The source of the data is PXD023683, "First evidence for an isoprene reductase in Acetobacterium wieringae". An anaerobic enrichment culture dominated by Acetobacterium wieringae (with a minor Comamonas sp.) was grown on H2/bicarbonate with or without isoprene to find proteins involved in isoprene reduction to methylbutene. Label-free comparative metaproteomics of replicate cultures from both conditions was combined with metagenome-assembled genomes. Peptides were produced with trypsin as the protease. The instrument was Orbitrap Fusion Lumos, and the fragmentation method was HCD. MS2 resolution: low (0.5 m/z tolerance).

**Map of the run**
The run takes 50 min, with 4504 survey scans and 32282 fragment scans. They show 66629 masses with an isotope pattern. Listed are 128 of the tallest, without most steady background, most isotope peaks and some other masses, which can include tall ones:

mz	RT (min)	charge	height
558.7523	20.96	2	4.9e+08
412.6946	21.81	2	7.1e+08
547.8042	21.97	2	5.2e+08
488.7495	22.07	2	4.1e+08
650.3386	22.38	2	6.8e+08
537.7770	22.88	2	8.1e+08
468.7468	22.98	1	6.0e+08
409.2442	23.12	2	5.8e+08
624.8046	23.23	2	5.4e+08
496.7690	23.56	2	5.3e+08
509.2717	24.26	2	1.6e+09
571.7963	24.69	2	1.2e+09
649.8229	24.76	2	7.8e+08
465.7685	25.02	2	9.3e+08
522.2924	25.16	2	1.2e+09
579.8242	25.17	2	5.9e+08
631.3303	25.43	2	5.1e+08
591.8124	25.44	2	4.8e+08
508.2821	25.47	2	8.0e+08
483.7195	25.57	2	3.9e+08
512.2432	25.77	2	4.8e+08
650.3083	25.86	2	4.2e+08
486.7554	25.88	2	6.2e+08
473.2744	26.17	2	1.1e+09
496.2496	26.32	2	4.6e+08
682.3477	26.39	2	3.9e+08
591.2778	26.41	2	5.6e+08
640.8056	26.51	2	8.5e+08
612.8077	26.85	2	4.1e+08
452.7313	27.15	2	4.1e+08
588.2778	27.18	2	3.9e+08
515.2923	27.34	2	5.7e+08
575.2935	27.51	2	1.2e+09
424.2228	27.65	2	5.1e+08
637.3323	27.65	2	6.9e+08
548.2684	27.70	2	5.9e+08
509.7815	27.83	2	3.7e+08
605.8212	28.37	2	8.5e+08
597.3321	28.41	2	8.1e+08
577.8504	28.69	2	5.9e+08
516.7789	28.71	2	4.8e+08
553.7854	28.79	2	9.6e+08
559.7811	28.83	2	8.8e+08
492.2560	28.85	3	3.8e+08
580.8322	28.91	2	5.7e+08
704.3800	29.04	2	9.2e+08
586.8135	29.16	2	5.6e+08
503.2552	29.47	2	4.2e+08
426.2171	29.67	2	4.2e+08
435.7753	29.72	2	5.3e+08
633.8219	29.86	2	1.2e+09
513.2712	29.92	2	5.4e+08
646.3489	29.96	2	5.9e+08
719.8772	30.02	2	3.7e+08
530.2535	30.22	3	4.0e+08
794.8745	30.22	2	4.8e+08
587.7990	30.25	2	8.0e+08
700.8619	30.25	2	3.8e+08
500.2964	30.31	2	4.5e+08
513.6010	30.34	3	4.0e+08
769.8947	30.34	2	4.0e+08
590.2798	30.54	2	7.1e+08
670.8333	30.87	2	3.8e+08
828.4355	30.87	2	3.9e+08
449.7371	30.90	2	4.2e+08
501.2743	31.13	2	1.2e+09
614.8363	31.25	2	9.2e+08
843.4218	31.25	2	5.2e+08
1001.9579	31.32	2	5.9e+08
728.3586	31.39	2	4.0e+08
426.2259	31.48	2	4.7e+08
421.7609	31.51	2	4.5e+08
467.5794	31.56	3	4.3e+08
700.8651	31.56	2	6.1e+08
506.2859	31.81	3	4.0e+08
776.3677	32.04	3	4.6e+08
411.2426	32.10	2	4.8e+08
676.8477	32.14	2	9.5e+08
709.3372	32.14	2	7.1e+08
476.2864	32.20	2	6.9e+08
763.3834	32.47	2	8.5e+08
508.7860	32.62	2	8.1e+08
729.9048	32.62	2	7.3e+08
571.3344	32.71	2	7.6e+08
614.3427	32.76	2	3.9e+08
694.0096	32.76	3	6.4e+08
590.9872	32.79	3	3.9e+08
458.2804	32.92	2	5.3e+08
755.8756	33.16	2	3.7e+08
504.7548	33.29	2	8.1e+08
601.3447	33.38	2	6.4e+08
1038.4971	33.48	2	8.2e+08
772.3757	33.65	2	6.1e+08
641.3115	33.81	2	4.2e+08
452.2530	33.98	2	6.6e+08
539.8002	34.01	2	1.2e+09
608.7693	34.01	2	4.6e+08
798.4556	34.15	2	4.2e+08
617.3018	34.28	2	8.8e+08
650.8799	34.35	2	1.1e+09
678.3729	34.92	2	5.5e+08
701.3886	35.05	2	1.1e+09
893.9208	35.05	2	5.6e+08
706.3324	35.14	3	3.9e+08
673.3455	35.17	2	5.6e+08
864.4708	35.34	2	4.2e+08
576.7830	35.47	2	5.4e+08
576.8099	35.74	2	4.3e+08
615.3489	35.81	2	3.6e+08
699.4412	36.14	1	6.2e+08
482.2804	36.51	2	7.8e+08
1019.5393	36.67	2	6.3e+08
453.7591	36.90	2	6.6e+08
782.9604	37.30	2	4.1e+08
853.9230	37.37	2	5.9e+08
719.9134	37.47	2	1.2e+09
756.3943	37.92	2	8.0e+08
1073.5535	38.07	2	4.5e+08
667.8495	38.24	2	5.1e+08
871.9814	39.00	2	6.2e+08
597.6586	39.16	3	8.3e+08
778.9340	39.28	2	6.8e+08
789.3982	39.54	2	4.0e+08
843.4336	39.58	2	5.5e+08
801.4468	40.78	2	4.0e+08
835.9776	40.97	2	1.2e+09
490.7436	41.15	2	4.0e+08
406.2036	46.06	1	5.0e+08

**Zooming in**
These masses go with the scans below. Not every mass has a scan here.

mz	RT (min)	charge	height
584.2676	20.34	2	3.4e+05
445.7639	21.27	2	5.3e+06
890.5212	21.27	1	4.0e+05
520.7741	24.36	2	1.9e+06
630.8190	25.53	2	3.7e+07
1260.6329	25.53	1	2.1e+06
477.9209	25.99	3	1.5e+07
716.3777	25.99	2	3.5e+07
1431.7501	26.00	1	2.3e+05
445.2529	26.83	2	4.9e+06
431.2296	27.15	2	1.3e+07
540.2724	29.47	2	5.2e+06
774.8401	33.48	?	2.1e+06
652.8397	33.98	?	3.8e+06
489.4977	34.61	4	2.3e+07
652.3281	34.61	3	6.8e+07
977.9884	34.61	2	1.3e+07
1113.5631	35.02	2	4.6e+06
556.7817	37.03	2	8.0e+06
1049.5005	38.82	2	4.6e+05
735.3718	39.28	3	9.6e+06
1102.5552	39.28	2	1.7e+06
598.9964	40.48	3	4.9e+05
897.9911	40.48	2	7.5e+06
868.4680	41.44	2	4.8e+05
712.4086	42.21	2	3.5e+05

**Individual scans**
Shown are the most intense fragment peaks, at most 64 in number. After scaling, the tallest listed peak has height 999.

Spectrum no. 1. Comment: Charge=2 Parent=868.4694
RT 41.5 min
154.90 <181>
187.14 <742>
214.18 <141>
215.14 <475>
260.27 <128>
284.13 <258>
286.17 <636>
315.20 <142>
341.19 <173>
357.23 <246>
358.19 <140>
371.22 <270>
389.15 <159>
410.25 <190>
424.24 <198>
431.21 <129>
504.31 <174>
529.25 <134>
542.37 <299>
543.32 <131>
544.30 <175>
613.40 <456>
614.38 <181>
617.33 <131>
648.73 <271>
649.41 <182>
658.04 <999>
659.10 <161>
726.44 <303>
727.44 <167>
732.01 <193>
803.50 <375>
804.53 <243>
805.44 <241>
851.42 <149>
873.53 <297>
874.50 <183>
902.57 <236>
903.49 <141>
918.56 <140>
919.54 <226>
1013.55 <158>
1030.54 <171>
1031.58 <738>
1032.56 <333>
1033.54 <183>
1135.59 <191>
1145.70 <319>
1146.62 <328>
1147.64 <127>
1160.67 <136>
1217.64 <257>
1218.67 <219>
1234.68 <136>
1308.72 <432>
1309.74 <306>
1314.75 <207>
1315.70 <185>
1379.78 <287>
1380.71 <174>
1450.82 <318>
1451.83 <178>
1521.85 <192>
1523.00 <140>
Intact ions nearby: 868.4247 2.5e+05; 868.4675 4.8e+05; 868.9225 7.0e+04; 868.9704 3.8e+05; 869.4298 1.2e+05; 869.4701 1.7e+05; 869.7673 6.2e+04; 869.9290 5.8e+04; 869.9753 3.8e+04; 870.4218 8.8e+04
Candidate peptides:
  TIAAAYDQVADIMLIK	confident, 99%
Matched peaks: y2 at 260.27 | y4 at 504.31 | y5 at 617.33 | y7 at 803.50 | y8 at 902.57 | y9 at 1030.54 | y10 at 1145.70 | y11 at 1308.72 | y12 at 1379.78 | y13 at 1450.82 | y14 at 1521.85 | b2 at 215.14 | b3 at 286.17 | b4 at 357.23 | y9-NH3 at 1013.55 | b5-H2O at 410.25 | a2 at 187.14 | y7 isotope at 804.53 | y8 isotope at 903.49 | y11 isotope at 1309.74 | y12 isotope at 1380.71 | y13 isotope at 1451.83 | y14 isotope at 1523.00

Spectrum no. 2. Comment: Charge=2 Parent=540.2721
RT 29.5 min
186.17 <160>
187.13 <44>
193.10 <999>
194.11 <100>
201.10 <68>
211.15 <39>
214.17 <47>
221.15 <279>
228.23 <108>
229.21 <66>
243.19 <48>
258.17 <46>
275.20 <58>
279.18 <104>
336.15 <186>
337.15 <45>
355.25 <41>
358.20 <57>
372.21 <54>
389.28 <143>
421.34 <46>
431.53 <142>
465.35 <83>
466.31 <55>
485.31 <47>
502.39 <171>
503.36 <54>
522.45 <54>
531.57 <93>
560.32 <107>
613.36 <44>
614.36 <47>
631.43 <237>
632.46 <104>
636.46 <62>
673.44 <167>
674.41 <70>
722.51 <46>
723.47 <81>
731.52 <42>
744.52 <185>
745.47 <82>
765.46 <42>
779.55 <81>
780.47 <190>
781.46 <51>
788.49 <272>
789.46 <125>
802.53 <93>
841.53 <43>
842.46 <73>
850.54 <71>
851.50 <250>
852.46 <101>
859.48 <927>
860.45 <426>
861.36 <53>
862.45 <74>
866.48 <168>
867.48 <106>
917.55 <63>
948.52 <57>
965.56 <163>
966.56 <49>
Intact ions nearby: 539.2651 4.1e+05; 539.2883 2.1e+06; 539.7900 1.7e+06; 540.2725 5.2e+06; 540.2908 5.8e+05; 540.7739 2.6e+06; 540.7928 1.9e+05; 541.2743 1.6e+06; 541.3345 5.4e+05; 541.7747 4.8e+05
Candidate peptides:
  GYDLELNQK	confident, 99%
Matched peaks: y2 at 275.20 | y3 at 389.28 | y4 at 502.39 | y5 at 631.43 | y6 at 744.52 | y7 at 859.48 | b2 at 221.15 | b3 at 336.15 | y2-NH3 at 258.17 | y3-NH3 at 372.21 | y4-NH3 at 485.31 | y5-H2O at 613.36 | y5-NH3 at 614.36 | y7-H2O at 841.53 | y7-NH3 at 842.46 | b5-H2O at 560.32 | b6-H2O at 673.44 | b7-NH3 at 788.49 | a2 at 193.10 | parent-H2O^2+ at 531.57 | y4 isotope at 503.36 | y5 isotope at 632.46 | b6-H2O isotope at 674.41 | y6 isotope at 745.47 | b7-NH3 isotope at 789.46 | y7 isotope at 860.45

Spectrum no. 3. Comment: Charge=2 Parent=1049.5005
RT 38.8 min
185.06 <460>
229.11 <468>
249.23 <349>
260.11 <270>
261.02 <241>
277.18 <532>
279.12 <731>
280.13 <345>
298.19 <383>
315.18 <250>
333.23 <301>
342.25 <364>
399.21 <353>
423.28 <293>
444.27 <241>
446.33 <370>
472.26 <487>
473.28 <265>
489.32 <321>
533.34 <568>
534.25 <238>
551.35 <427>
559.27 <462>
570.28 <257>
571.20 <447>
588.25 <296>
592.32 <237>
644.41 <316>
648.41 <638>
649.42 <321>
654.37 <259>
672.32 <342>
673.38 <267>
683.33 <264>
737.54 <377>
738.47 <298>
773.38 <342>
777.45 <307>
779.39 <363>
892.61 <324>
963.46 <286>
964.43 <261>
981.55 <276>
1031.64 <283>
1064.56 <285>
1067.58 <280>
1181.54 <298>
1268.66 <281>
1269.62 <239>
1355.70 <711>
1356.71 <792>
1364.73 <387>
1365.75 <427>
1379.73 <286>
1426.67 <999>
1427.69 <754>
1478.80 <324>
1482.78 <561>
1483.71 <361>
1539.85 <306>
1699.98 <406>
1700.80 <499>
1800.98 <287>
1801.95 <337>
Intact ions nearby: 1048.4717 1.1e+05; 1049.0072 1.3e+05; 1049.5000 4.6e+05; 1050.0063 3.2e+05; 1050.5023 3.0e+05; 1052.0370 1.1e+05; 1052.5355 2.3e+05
Candidate peptides:
  SPLTGCIASSNSGGEWGAYLK	confident, 99%
Matched peaks: y2 at 260.11 | y3 at 423.28 | y5 at 551.35 | y6 at 737.54 | y10 at 1067.58 | y11 at 1181.54 | y12 at 1268.66 | y13 at 1355.70 | y14 at 1426.67 | y15 at 1539.85 | y17 at 1699.98 | y18 at 1800.98 | b2 at 185.06 | b3 at 298.19 | b4 at 399.21 | b6 at 559.27 | b7 at 672.32 | b11 at 1031.64 | y5-H2O at 533.34 | y9-NH3 at 963.46 | b7-H2O at 654.37 | a7 at 644.41 | y5-H2O isotope at 534.25 | y12 isotope at 1269.62 | y14 isotope at 1427.69 | y17 isotope at 1700.80 | y18 isotope at 1801.95

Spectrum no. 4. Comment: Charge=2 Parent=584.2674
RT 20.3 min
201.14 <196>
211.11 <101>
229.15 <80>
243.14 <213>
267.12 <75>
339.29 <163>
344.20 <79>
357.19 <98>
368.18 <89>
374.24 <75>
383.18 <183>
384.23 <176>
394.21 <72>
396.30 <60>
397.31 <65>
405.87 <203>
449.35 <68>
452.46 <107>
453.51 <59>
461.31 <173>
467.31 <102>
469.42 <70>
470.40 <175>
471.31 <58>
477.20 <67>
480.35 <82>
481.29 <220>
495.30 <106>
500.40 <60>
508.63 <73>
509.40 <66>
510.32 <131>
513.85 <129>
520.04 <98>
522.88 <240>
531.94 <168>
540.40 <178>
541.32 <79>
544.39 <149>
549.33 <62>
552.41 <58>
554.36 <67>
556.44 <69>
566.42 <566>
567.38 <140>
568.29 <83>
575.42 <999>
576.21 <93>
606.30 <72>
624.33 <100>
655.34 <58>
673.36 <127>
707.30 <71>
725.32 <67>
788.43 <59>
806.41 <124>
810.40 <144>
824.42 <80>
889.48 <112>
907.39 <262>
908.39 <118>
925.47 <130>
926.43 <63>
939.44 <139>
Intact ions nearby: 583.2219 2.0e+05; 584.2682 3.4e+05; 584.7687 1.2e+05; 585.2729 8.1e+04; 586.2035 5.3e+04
Candidate peptides:
  EVEHETVTHS	confident, 99%
Matched peaks: y2 at 243.14 | y3 at 344.20 | y5 at 544.39 | y6 at 673.36 | y7 at 810.40 | y7^2+ at 405.87 | y8 at 939.44 | y8^2+ at 470.40 | y9^2+ at 520.04 | b2 at 229.15 | b4 at 495.30 | b5 at 624.33 | b6 at 725.32 | b7 at 824.42 | b8 at 925.47 | b9^2+ at 531.94 | y6-H2O at 655.34 | b2-H2O at 211.11 | b4-H2O at 477.20 | b5-H2O at 606.30 | b6-H2O at 707.30 | b7-H2O at 806.41 | b8-H2O at 907.39 | a2 at 201.14 | a4 at 467.31 | parent-H2O^2+ at 575.42 | b8-H2O isotope at 908.39 | b8 isotope at 926.43

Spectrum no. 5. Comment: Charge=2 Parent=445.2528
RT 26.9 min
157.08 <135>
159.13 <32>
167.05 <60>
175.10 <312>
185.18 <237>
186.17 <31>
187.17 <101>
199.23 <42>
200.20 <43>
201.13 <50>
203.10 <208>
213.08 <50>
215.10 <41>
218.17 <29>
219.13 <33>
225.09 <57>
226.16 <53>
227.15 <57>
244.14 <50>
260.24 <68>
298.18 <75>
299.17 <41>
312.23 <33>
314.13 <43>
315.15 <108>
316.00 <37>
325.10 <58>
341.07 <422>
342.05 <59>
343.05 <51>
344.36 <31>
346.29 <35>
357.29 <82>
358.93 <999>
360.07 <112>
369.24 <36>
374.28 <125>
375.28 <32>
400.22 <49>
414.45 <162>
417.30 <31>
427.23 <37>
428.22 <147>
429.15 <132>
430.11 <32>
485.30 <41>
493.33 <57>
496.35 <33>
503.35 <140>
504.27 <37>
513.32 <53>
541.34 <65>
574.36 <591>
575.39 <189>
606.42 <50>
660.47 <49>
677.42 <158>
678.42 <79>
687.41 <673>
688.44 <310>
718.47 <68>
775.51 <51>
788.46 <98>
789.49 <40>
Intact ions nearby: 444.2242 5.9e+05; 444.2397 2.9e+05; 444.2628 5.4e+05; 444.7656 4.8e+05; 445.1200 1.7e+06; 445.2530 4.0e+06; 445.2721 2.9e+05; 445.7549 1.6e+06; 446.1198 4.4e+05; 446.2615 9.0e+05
Candidate peptides:
  TTLAENLK	fairly confident, 95%
Matched peaks: y2 at 260.24 | y3 at 374.28 | y4 at 503.35 | y5 at 574.36 | y6 at 687.41 | y7 at 788.46 | b2 at 203.10 | y3-NH3 at 357.29 | y4-H2O at 485.30 | b2-H2O at 185.18 | b3-H2O at 298.18 | b4-H2O at 369.24 | a2 at 175.10 | y3 isotope at 375.28 | y4 isotope at 504.27 | y5 isotope at 575.39 | y6 isotope at 688.44 | y7 isotope at 789.49

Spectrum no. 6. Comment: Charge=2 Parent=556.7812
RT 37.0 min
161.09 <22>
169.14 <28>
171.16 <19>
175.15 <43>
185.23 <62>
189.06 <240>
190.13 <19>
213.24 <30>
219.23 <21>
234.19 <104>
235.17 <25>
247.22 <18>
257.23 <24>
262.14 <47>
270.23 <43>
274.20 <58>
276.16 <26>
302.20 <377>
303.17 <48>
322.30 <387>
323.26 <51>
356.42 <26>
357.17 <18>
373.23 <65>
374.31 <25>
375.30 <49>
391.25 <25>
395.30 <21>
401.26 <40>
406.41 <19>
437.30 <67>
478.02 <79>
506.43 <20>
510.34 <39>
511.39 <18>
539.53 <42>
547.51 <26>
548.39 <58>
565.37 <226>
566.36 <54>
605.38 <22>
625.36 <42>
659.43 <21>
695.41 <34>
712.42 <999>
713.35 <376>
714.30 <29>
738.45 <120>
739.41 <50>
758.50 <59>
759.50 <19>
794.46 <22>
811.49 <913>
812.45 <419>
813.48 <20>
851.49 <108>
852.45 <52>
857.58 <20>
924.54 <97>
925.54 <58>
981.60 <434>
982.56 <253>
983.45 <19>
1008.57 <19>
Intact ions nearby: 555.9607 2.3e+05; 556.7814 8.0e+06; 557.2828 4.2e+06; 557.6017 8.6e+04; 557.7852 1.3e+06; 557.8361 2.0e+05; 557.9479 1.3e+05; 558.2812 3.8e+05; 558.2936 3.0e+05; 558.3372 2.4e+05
Candidate peptides:
  MGIVFQDFR	confident, 99%
Matched peaks: y1 at 175.15 | y2 at 322.30 | y3 at 437.30 | y4 at 565.37 | y5 at 712.42 | y6 at 811.49 | y7 at 924.54 | y8 at 981.60 | b2 at 189.06 | b3 at 302.20 | b4 at 401.26 | y5-NH3 at 695.41 | y6-NH3 at 794.46 | b2-H2O at 171.16 | b6-NH3 at 659.43 | a2 at 161.09 | a3 at 274.20 | y4 isotope at 566.36 | y5 isotope at 713.35 | y6 isotope at 812.45 | y7 isotope at 925.54 | y8 isotope at 982.56

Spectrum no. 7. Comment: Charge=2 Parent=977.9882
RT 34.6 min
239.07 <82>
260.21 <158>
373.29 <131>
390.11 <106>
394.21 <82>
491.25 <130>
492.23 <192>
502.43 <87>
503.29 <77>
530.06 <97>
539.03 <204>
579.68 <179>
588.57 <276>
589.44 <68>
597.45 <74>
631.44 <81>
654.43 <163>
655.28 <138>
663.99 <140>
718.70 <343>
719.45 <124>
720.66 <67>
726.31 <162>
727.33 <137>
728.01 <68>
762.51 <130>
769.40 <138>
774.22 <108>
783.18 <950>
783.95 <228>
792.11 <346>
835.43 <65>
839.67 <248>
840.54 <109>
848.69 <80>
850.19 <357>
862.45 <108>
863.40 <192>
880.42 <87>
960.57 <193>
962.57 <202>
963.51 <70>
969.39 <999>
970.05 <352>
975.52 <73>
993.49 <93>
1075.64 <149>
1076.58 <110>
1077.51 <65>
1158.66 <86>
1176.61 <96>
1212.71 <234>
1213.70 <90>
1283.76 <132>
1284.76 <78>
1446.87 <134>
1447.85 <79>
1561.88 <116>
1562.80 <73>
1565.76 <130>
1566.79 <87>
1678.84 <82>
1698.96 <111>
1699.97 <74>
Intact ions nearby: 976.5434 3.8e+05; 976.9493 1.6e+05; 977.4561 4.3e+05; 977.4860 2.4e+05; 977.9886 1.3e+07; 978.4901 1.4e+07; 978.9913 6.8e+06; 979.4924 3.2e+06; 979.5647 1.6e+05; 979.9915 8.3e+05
Candidate peptides:
  QQHDYAHITVMEELIK	confident, 99%
Matched peaks: y2 at 260.21 | y3 at 373.29 | y4 at 502.43 | y5 at 631.44 | y6 at 762.51 | y8 at 962.57 | y9 at 1075.64 | y10 at 1212.71 | y11 at 1283.76 | y12 at 1446.87 | y13 at 1561.88 | y14 at 1698.96 | y14^2+ at 850.19 | b3 at 394.21 | b7 at 880.42 | b8 at 993.49 | b10^2+ at 597.45 | b13^2+ at 792.11 | b2-H2O at 239.07 | b4-H2O at 491.25 | b4-NH3 at 492.23 | b6-NH3 at 726.31 | b7-H2O at 862.45 | b7-NH3 at 863.40 | b8-H2O at 975.52 | b10-NH3 at 1176.61 | b13-NH3 at 1565.76 | b14-NH3 at 1678.84 | parent-H2O^2+ at 969.39 | y8 isotope at 963.51 | y10 isotope at 1213.70 | y11 isotope at 1284.76 | y12 isotope at 1447.85 | y13 isotope at 1562.80 | b13-NH3 isotope at 1566.79 | y14 isotope at 1699.97

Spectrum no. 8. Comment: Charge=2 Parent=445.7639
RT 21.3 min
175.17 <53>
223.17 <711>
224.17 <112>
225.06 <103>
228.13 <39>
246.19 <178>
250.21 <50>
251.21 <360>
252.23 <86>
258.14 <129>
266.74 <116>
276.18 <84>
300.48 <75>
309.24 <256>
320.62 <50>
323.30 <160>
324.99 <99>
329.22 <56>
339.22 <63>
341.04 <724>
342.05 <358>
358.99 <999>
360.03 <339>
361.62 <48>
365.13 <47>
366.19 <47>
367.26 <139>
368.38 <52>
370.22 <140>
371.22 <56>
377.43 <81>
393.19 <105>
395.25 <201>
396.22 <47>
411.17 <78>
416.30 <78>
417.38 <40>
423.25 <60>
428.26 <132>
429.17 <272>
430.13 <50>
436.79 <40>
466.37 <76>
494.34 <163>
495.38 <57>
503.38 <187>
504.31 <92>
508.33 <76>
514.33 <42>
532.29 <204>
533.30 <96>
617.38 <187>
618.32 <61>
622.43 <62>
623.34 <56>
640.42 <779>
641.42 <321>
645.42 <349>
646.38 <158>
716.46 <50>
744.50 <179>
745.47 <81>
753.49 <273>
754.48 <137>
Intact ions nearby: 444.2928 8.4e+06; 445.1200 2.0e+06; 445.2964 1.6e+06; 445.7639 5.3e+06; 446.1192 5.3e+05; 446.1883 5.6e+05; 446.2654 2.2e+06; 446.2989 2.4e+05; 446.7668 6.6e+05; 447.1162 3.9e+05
Candidate peptides:
  HIHSGIVK	confident, 99%
Matched peaks: y2 at 246.19 | y4 at 416.30 | y5 at 503.38 | y6 at 640.42 | y7 at 753.49 | y7^2+ at 377.43 | b2 at 251.21 | b5 at 532.29 | b6 at 645.42 | b7 at 744.50 | y2-H2O at 228.13 | y6-H2O at 622.43 | b3-H2O at 370.22 | b5-H2O at 514.33 | a2 at 223.17 | a6 at 617.38 | a7 at 716.46 | parent-H2O^2+ at 436.79 | b5 isotope at 533.30 | y6 isotope at 641.42 | b6 isotope at 646.38 | b7 isotope at 745.47 | y7 isotope at 754.48

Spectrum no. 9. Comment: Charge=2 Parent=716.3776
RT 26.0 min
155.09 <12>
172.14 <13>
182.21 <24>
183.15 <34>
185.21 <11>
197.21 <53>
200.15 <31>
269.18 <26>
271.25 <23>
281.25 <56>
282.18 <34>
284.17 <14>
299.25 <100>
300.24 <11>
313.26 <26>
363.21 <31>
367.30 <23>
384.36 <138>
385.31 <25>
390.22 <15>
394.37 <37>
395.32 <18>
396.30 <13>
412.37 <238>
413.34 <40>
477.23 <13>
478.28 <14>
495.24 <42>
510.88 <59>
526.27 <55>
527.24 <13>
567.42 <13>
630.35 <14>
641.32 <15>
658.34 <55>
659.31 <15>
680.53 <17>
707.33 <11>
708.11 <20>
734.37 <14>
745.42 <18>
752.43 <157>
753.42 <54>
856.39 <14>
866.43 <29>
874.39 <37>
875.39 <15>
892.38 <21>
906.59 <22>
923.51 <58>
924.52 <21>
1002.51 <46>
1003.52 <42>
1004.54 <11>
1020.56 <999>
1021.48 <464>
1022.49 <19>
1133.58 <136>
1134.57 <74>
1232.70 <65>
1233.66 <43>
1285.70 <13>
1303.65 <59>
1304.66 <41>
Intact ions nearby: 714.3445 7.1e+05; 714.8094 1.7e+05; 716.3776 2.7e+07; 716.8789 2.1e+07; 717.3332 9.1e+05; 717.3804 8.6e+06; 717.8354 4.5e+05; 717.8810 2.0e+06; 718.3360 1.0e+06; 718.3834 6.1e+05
Candidate peptides:
  KAVIPGNPEYSEK	confident, 99%
Matched peaks: y3 at 363.21 | y4 at 526.27 | y6 at 752.43 | y7 at 866.43 | y8 at 923.51 | y9 at 1020.56 | y9^2+ at 510.88 | y10 at 1133.58 | y11 at 1232.70 | y12 at 1303.65 | b2 at 200.15 | b3 at 299.25 | b4 at 412.37 | b7 at 680.53 | b9 at 906.59 | y9-H2O at 1002.51 | b2-H2O at 182.21 | b2-NH3 at 183.15 | b3-H2O at 281.25 | b4-H2O at 394.37 | a3 at 271.25 | a4 at 384.36 | b4 isotope at 413.34 | y4 isotope at 527.24 | y6 isotope at 753.42 | y8 isotope at 924.52 | y9 isotope at 1021.48 | y10 isotope at 1134.57 | y11 isotope at 1233.66 | y12 isotope at 1304.66

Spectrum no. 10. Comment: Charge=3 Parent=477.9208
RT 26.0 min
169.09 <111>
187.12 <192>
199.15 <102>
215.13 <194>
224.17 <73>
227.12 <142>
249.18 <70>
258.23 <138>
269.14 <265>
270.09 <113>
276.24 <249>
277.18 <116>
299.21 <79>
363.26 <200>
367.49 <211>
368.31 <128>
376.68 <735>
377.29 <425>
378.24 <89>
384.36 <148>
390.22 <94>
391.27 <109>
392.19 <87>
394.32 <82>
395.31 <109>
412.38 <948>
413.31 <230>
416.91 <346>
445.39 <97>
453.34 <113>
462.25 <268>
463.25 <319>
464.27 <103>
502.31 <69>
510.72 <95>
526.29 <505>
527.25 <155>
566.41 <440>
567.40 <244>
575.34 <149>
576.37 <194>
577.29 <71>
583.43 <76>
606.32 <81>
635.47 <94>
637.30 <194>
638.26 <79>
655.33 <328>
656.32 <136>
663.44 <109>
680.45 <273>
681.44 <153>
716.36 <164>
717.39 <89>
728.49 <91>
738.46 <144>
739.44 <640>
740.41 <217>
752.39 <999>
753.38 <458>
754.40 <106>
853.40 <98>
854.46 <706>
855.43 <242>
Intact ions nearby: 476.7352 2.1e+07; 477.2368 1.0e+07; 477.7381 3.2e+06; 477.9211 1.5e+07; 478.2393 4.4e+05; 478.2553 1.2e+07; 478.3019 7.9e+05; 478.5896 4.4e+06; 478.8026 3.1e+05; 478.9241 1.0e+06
Same neutral mass as scan 9, at another charge and at about the same time. Recurring here: that scan's b3, b4, b7, y3, y4, y6 and y9^2+.
Candidate peptides:
  KAVIPGNPEYSEK	confident, 99%
Matched peaks: y2 at 276.24 | y3 at 363.26 | y4 at 526.29 | y5 at 655.33 | y6 at 752.39 | y6^2+ at 376.68 | y8^2+ at 462.25 | y9^2+ at 510.72 | b3 at 299.21 | b4 at 412.38 | b6 at 566.41 | b7 at 680.45 | y2-H2O at 258.23 | y5-H2O at 637.30 | b4-H2O at 394.32 | b4-NH3 at 395.31 | a4 at 384.36 | b4 isotope at 413.31 | y4 isotope at 527.25 | y5 isotope at 656.32 | b7 isotope at 681.44 | y6 isotope at 753.38

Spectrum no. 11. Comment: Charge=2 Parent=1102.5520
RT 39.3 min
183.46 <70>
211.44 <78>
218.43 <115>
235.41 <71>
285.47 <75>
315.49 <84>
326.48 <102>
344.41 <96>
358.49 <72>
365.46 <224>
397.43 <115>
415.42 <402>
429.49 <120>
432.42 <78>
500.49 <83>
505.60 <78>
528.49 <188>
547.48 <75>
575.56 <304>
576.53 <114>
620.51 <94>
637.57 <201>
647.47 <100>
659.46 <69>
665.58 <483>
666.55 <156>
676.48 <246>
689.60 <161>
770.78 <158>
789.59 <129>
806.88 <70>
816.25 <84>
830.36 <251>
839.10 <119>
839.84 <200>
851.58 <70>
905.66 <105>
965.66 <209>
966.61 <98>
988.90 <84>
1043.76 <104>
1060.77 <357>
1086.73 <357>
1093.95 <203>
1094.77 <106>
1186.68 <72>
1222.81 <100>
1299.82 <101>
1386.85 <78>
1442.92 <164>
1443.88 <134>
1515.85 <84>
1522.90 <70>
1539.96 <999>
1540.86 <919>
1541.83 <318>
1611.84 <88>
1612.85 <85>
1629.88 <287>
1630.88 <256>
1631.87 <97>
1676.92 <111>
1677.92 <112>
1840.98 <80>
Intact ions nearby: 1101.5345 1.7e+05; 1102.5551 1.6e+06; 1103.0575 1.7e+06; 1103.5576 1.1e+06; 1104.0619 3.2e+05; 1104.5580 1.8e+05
Candidate peptides:
  EVDAIHPGYGFLSENPLFAK	confident, 99%
Matched peaks: y2 at 218.43 | y3 at 365.46 | y5 at 575.56 | y6 at 689.60 | y8 at 905.66 | y11 at 1222.81 | y13 at 1442.92 | y14 at 1539.96 | y14^2+ at 770.78 | y15 at 1676.92 | y15^2+ at 839.10 | y18^2+ at 988.90 | b3 at 344.41 | b4 at 415.42 | b5 at 528.49 | b6 at 665.58 | b11 at 1186.68 | b12 at 1299.82 | b13 at 1386.85 | b14 at 1515.85 | b15 at 1629.88 | y14-NH3 at 1522.90 | b2-H2O at 211.44 | b4-H2O at 397.43 | b6-H2O at 647.47 | b9-NH3 at 965.66 | b15-H2O at 1611.84 | a5 at 500.49 | a6 at 637.57 | parent-H2O^2+ at 1093.95 | y5 isotope at 576.53 | b6 isotope at 666.55 | b9-NH3 isotope at 966.61 | y13 isotope at 1443.88 | y14 isotope at 1540.86 | b15-H2O isotope at 1612.85 | b15 isotope at 1630.88 | y15 isotope at 1677.92

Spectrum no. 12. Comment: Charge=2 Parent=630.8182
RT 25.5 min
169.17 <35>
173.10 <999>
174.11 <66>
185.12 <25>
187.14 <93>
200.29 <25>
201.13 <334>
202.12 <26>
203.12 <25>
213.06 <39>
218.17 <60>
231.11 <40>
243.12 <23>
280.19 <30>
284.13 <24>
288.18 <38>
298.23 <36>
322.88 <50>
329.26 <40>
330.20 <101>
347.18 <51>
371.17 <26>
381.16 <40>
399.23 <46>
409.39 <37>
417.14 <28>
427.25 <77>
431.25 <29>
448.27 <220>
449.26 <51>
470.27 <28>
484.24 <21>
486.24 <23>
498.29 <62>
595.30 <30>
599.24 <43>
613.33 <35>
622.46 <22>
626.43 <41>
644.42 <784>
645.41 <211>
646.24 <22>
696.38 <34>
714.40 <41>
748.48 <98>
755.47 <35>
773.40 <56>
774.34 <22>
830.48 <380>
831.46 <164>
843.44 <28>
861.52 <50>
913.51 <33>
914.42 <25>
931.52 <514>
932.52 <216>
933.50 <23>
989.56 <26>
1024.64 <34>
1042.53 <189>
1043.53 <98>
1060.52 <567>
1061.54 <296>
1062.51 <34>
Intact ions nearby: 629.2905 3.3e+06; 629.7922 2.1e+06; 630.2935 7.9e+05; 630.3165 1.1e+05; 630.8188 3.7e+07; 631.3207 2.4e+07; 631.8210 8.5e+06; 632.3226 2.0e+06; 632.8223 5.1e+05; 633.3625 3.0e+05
Candidate peptides:
  SIETGEPVTEAK	confident, 99%
Matched peaks: y2 at 218.17 | y3 at 347.18 | y4 at 448.27 | y6 at 644.42 | y7 at 773.40 | y8 at 830.48 | y9 at 931.52 | y10 at 1060.52 | b2 at 201.13 | b3 at 330.20 | b7 at 714.40 | y3-H2O at 329.26 | y6-H2O at 626.43 | y7-H2O at 755.47 | y9-H2O at 913.51 | y10-H2O at 1042.53 | b5-H2O at 470.27 | b6-H2O at 599.24 | b7-H2O at 696.38 | a2 at 173.10 | y4 isotope at 449.26 | y6 isotope at 645.41 | y7 isotope at 774.34 | y8 isotope at 831.46 | y9 isotope at 932.52 | y10 isotope at 1061.54

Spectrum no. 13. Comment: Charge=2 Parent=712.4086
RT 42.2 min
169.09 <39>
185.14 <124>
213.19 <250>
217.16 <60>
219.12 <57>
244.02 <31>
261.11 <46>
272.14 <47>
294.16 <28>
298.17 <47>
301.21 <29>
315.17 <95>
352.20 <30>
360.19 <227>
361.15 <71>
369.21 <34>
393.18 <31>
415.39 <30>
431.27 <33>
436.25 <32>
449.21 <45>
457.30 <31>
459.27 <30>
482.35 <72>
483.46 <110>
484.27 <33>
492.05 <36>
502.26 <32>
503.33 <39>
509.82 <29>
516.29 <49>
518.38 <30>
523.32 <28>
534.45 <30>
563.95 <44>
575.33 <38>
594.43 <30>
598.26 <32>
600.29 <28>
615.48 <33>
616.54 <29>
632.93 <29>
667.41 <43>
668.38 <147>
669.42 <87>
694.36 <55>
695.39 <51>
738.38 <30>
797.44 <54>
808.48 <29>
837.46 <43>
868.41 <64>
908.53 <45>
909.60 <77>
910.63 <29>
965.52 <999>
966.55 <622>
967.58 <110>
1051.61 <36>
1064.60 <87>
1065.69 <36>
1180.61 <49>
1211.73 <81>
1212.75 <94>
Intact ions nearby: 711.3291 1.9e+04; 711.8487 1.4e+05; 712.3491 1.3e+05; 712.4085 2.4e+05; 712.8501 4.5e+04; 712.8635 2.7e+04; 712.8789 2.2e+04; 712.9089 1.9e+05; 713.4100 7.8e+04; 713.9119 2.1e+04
Candidate peptides:
  VLFVPAEWPLPR	confident, 98%
Matched peaks: y2 at 272.14 | y4 at 482.35 | y5 at 668.38 | y6 at 797.44 | y7 at 868.41 | y8 at 965.52 | y8^2+ at 483.46 | y9 at 1064.60 | y10 at 1211.73 | b2 at 213.19 | b3 at 360.19 | b4 at 459.27 | b7-H2O at 738.38 | a2 at 185.14 | a4 at 431.27 | b3 isotope at 361.15 | y8 isotope at 966.55 | y9 isotope at 1065.69

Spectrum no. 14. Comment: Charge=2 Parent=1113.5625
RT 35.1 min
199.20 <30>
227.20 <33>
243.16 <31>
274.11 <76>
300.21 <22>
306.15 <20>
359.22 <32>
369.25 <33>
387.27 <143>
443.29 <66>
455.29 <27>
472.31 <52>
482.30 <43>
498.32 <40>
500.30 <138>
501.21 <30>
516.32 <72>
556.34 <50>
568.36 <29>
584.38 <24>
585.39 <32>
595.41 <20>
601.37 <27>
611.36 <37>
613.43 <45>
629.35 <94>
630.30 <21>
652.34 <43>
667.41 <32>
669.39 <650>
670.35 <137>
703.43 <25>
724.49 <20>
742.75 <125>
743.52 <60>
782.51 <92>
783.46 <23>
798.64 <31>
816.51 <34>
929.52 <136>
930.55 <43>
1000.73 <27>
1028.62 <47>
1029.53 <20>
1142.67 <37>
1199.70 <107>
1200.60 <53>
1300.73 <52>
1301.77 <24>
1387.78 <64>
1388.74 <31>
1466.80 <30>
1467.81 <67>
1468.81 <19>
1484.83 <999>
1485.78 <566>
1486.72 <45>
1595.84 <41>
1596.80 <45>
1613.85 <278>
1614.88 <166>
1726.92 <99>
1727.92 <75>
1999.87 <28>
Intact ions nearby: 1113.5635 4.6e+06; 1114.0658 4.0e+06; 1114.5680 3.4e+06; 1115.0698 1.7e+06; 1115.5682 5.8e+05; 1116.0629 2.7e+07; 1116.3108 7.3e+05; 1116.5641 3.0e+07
Candidate peptides:
  ILSGEIEPSTGNVFIPEHMR	confident, 99%
Matched peaks: y2 at 306.15 | y3 at 443.29 | y5 at 669.39 | y6 at 782.51 | y7 at 929.52 | y8 at 1028.62 | y9 at 1142.67 | y10 at 1199.70 | y11 at 1300.73 | y12 at 1387.78 | y13 at 1484.83 | y13^2+ at 742.75 | y14 at 1613.85 | y15 at 1726.92 | y18^2+ at 1000.73 | b2 at 227.20 | b5 at 500.30 | b6 at 613.43 | y5-NH3 at 652.34 | y13-H2O at 1466.80 | y13-NH3 at 1467.81 | y14-H2O at 1595.84 | y14-NH3 at 1596.80 | b5-H2O at 482.30 | b6-H2O at 595.41 | b7-H2O at 724.49 | a2 at 199.20 | a5 at 472.31 | a6 at 585.39 | b5 isotope at 501.21 | y5 isotope at 670.35 | y6 isotope at 783.46 | y7 isotope at 930.55 | y8 isotope at 1029.53 | y10 isotope at 1200.60 | y11 isotope at 1301.77 | y12 isotope at 1388.74 | y13-NH3 isotope at 1468.81 | y13 isotope at 1485.78 | y14 isotope at 1614.88 | y15 isotope at 1727.92

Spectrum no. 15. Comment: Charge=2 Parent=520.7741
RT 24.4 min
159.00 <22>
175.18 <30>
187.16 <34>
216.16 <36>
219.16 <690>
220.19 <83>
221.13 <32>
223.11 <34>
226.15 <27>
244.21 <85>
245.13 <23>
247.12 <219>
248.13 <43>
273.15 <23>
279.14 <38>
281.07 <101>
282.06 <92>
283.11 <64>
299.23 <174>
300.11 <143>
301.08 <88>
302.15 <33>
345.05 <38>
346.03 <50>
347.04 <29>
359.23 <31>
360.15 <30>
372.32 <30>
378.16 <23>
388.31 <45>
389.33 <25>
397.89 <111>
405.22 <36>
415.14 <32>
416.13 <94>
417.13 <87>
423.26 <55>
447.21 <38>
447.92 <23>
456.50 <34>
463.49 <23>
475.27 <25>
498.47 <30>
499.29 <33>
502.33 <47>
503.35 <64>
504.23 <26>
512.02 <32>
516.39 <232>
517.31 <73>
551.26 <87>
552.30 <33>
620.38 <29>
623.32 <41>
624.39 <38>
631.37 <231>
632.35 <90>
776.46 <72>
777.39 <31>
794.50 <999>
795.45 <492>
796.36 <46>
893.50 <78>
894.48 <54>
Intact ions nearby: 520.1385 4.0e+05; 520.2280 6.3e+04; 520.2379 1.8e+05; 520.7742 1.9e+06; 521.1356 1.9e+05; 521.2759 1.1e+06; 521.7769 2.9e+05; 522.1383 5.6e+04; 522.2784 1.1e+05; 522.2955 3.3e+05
Candidate peptides:
  FVYDGSKPK	confident, 99%
Matched peaks: y2 at 244.21 | y3 at 372.32 | y5 at 516.39 | y6 at 631.37 | y7 at 794.50 | y7^2+ at 397.89 | y8 at 893.50 | b2 at 247.12 | b8 at 894.48 | y2-H2O at 226.15 | y5-NH3 at 499.29 | y7-H2O at 776.46 | a2 at 219.16 | y5 isotope at 517.31 | y6 isotope at 632.35 | y7 isotope at 795.45

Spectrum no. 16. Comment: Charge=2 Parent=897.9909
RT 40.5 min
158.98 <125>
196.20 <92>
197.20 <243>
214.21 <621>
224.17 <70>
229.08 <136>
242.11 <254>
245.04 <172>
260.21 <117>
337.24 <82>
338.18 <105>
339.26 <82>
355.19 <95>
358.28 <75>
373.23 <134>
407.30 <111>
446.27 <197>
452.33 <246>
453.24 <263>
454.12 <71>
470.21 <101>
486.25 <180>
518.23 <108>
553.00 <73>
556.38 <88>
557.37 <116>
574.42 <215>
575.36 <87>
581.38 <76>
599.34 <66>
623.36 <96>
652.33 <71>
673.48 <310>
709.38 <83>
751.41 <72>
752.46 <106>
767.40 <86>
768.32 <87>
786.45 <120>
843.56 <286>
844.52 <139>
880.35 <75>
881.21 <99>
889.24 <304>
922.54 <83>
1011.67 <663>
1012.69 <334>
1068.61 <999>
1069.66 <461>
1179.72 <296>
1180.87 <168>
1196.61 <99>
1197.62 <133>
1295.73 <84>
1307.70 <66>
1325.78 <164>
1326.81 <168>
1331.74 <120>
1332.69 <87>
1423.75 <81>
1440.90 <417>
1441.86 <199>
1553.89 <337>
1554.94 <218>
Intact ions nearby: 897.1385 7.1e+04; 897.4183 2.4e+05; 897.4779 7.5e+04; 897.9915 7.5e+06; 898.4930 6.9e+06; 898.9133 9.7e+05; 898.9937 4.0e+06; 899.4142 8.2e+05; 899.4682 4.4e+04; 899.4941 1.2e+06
Candidate peptides:
  QILDEQGPAGLVQWIK	confident, 99%
Matched peaks: y2 at 260.21 | y3 at 446.27 | y4 at 574.42 | y5 at 673.48 | y6 at 786.45 | y7 at 843.56 | y9 at 1011.67 | y10 at 1068.61 | y11 at 1196.61 | y12 at 1325.78 | y13 at 1440.90 | y14 at 1553.89 | b2 at 242.11 | b3 at 355.19 | b4 at 470.21 | b5 at 599.34 | y4-H2O at 556.38 | y4-NH3 at 557.37 | y11-NH3 at 1179.72 | y12-H2O at 1307.70 | y13-NH3 at 1423.75 | b2-H2O at 224.17 | b3-H2O at 337.24 | b3-NH3 at 338.18 | b4-H2O at 452.33 | b4-NH3 at 453.24 | b5-H2O at 581.38 | b6-H2O at 709.38 | b7-NH3 at 767.40 | b13-H2O at 1331.74 | a2 at 214.21 | parent-H2O^2+ at 889.24 | b4-NH3 isotope at 454.12 | y4 isotope at 575.36 | y7 isotope at 844.52 | y9 isotope at 1012.69 | y10 isotope at 1069.66 | y11-NH3 isotope at 1180.87 | y12 isotope at 1326.81 | y13 isotope at 1441.86 | y14 isotope at 1554.94

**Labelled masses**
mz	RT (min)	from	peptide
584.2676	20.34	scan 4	EVEHETVTHS
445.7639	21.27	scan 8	HIHSGIVK
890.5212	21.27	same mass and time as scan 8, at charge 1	HIHSGIVK
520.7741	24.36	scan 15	FVYDGSKPK
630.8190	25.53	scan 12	SIETGEPVTEAK
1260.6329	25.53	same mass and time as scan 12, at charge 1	SIETGEPVTEAK
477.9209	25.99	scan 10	KAVIPGNPEYSEK
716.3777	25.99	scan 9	KAVIPGNPEYSEK
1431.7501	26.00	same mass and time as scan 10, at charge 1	KAVIPGNPEYSEK
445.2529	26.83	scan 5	TTLAENLK
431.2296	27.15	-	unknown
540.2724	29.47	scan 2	GYDLELNQK
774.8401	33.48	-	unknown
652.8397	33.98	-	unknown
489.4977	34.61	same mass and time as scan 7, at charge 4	QQHDYAHITVMEELIK
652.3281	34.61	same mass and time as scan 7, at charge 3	QQHDYAHITVMEELIK
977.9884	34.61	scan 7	QQHDYAHITVMEELIK
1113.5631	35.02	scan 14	ILSGEIEPSTGNVFIPEHMR
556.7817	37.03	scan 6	MGIVFQDFR
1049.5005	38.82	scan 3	SPLTGCIASSNSGGEWGAYLK
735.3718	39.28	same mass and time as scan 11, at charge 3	EVDAIHPGYGFLSENPLFAK
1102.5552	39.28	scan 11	EVDAIHPGYGFLSENPLFAK
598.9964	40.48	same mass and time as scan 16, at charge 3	QILDEQGPAGLVQWIK
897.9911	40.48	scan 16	QILDEQGPAGLVQWIK
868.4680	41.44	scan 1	TIAAAYDQVADIMLIK
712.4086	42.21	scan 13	VLFVPAEWPLPR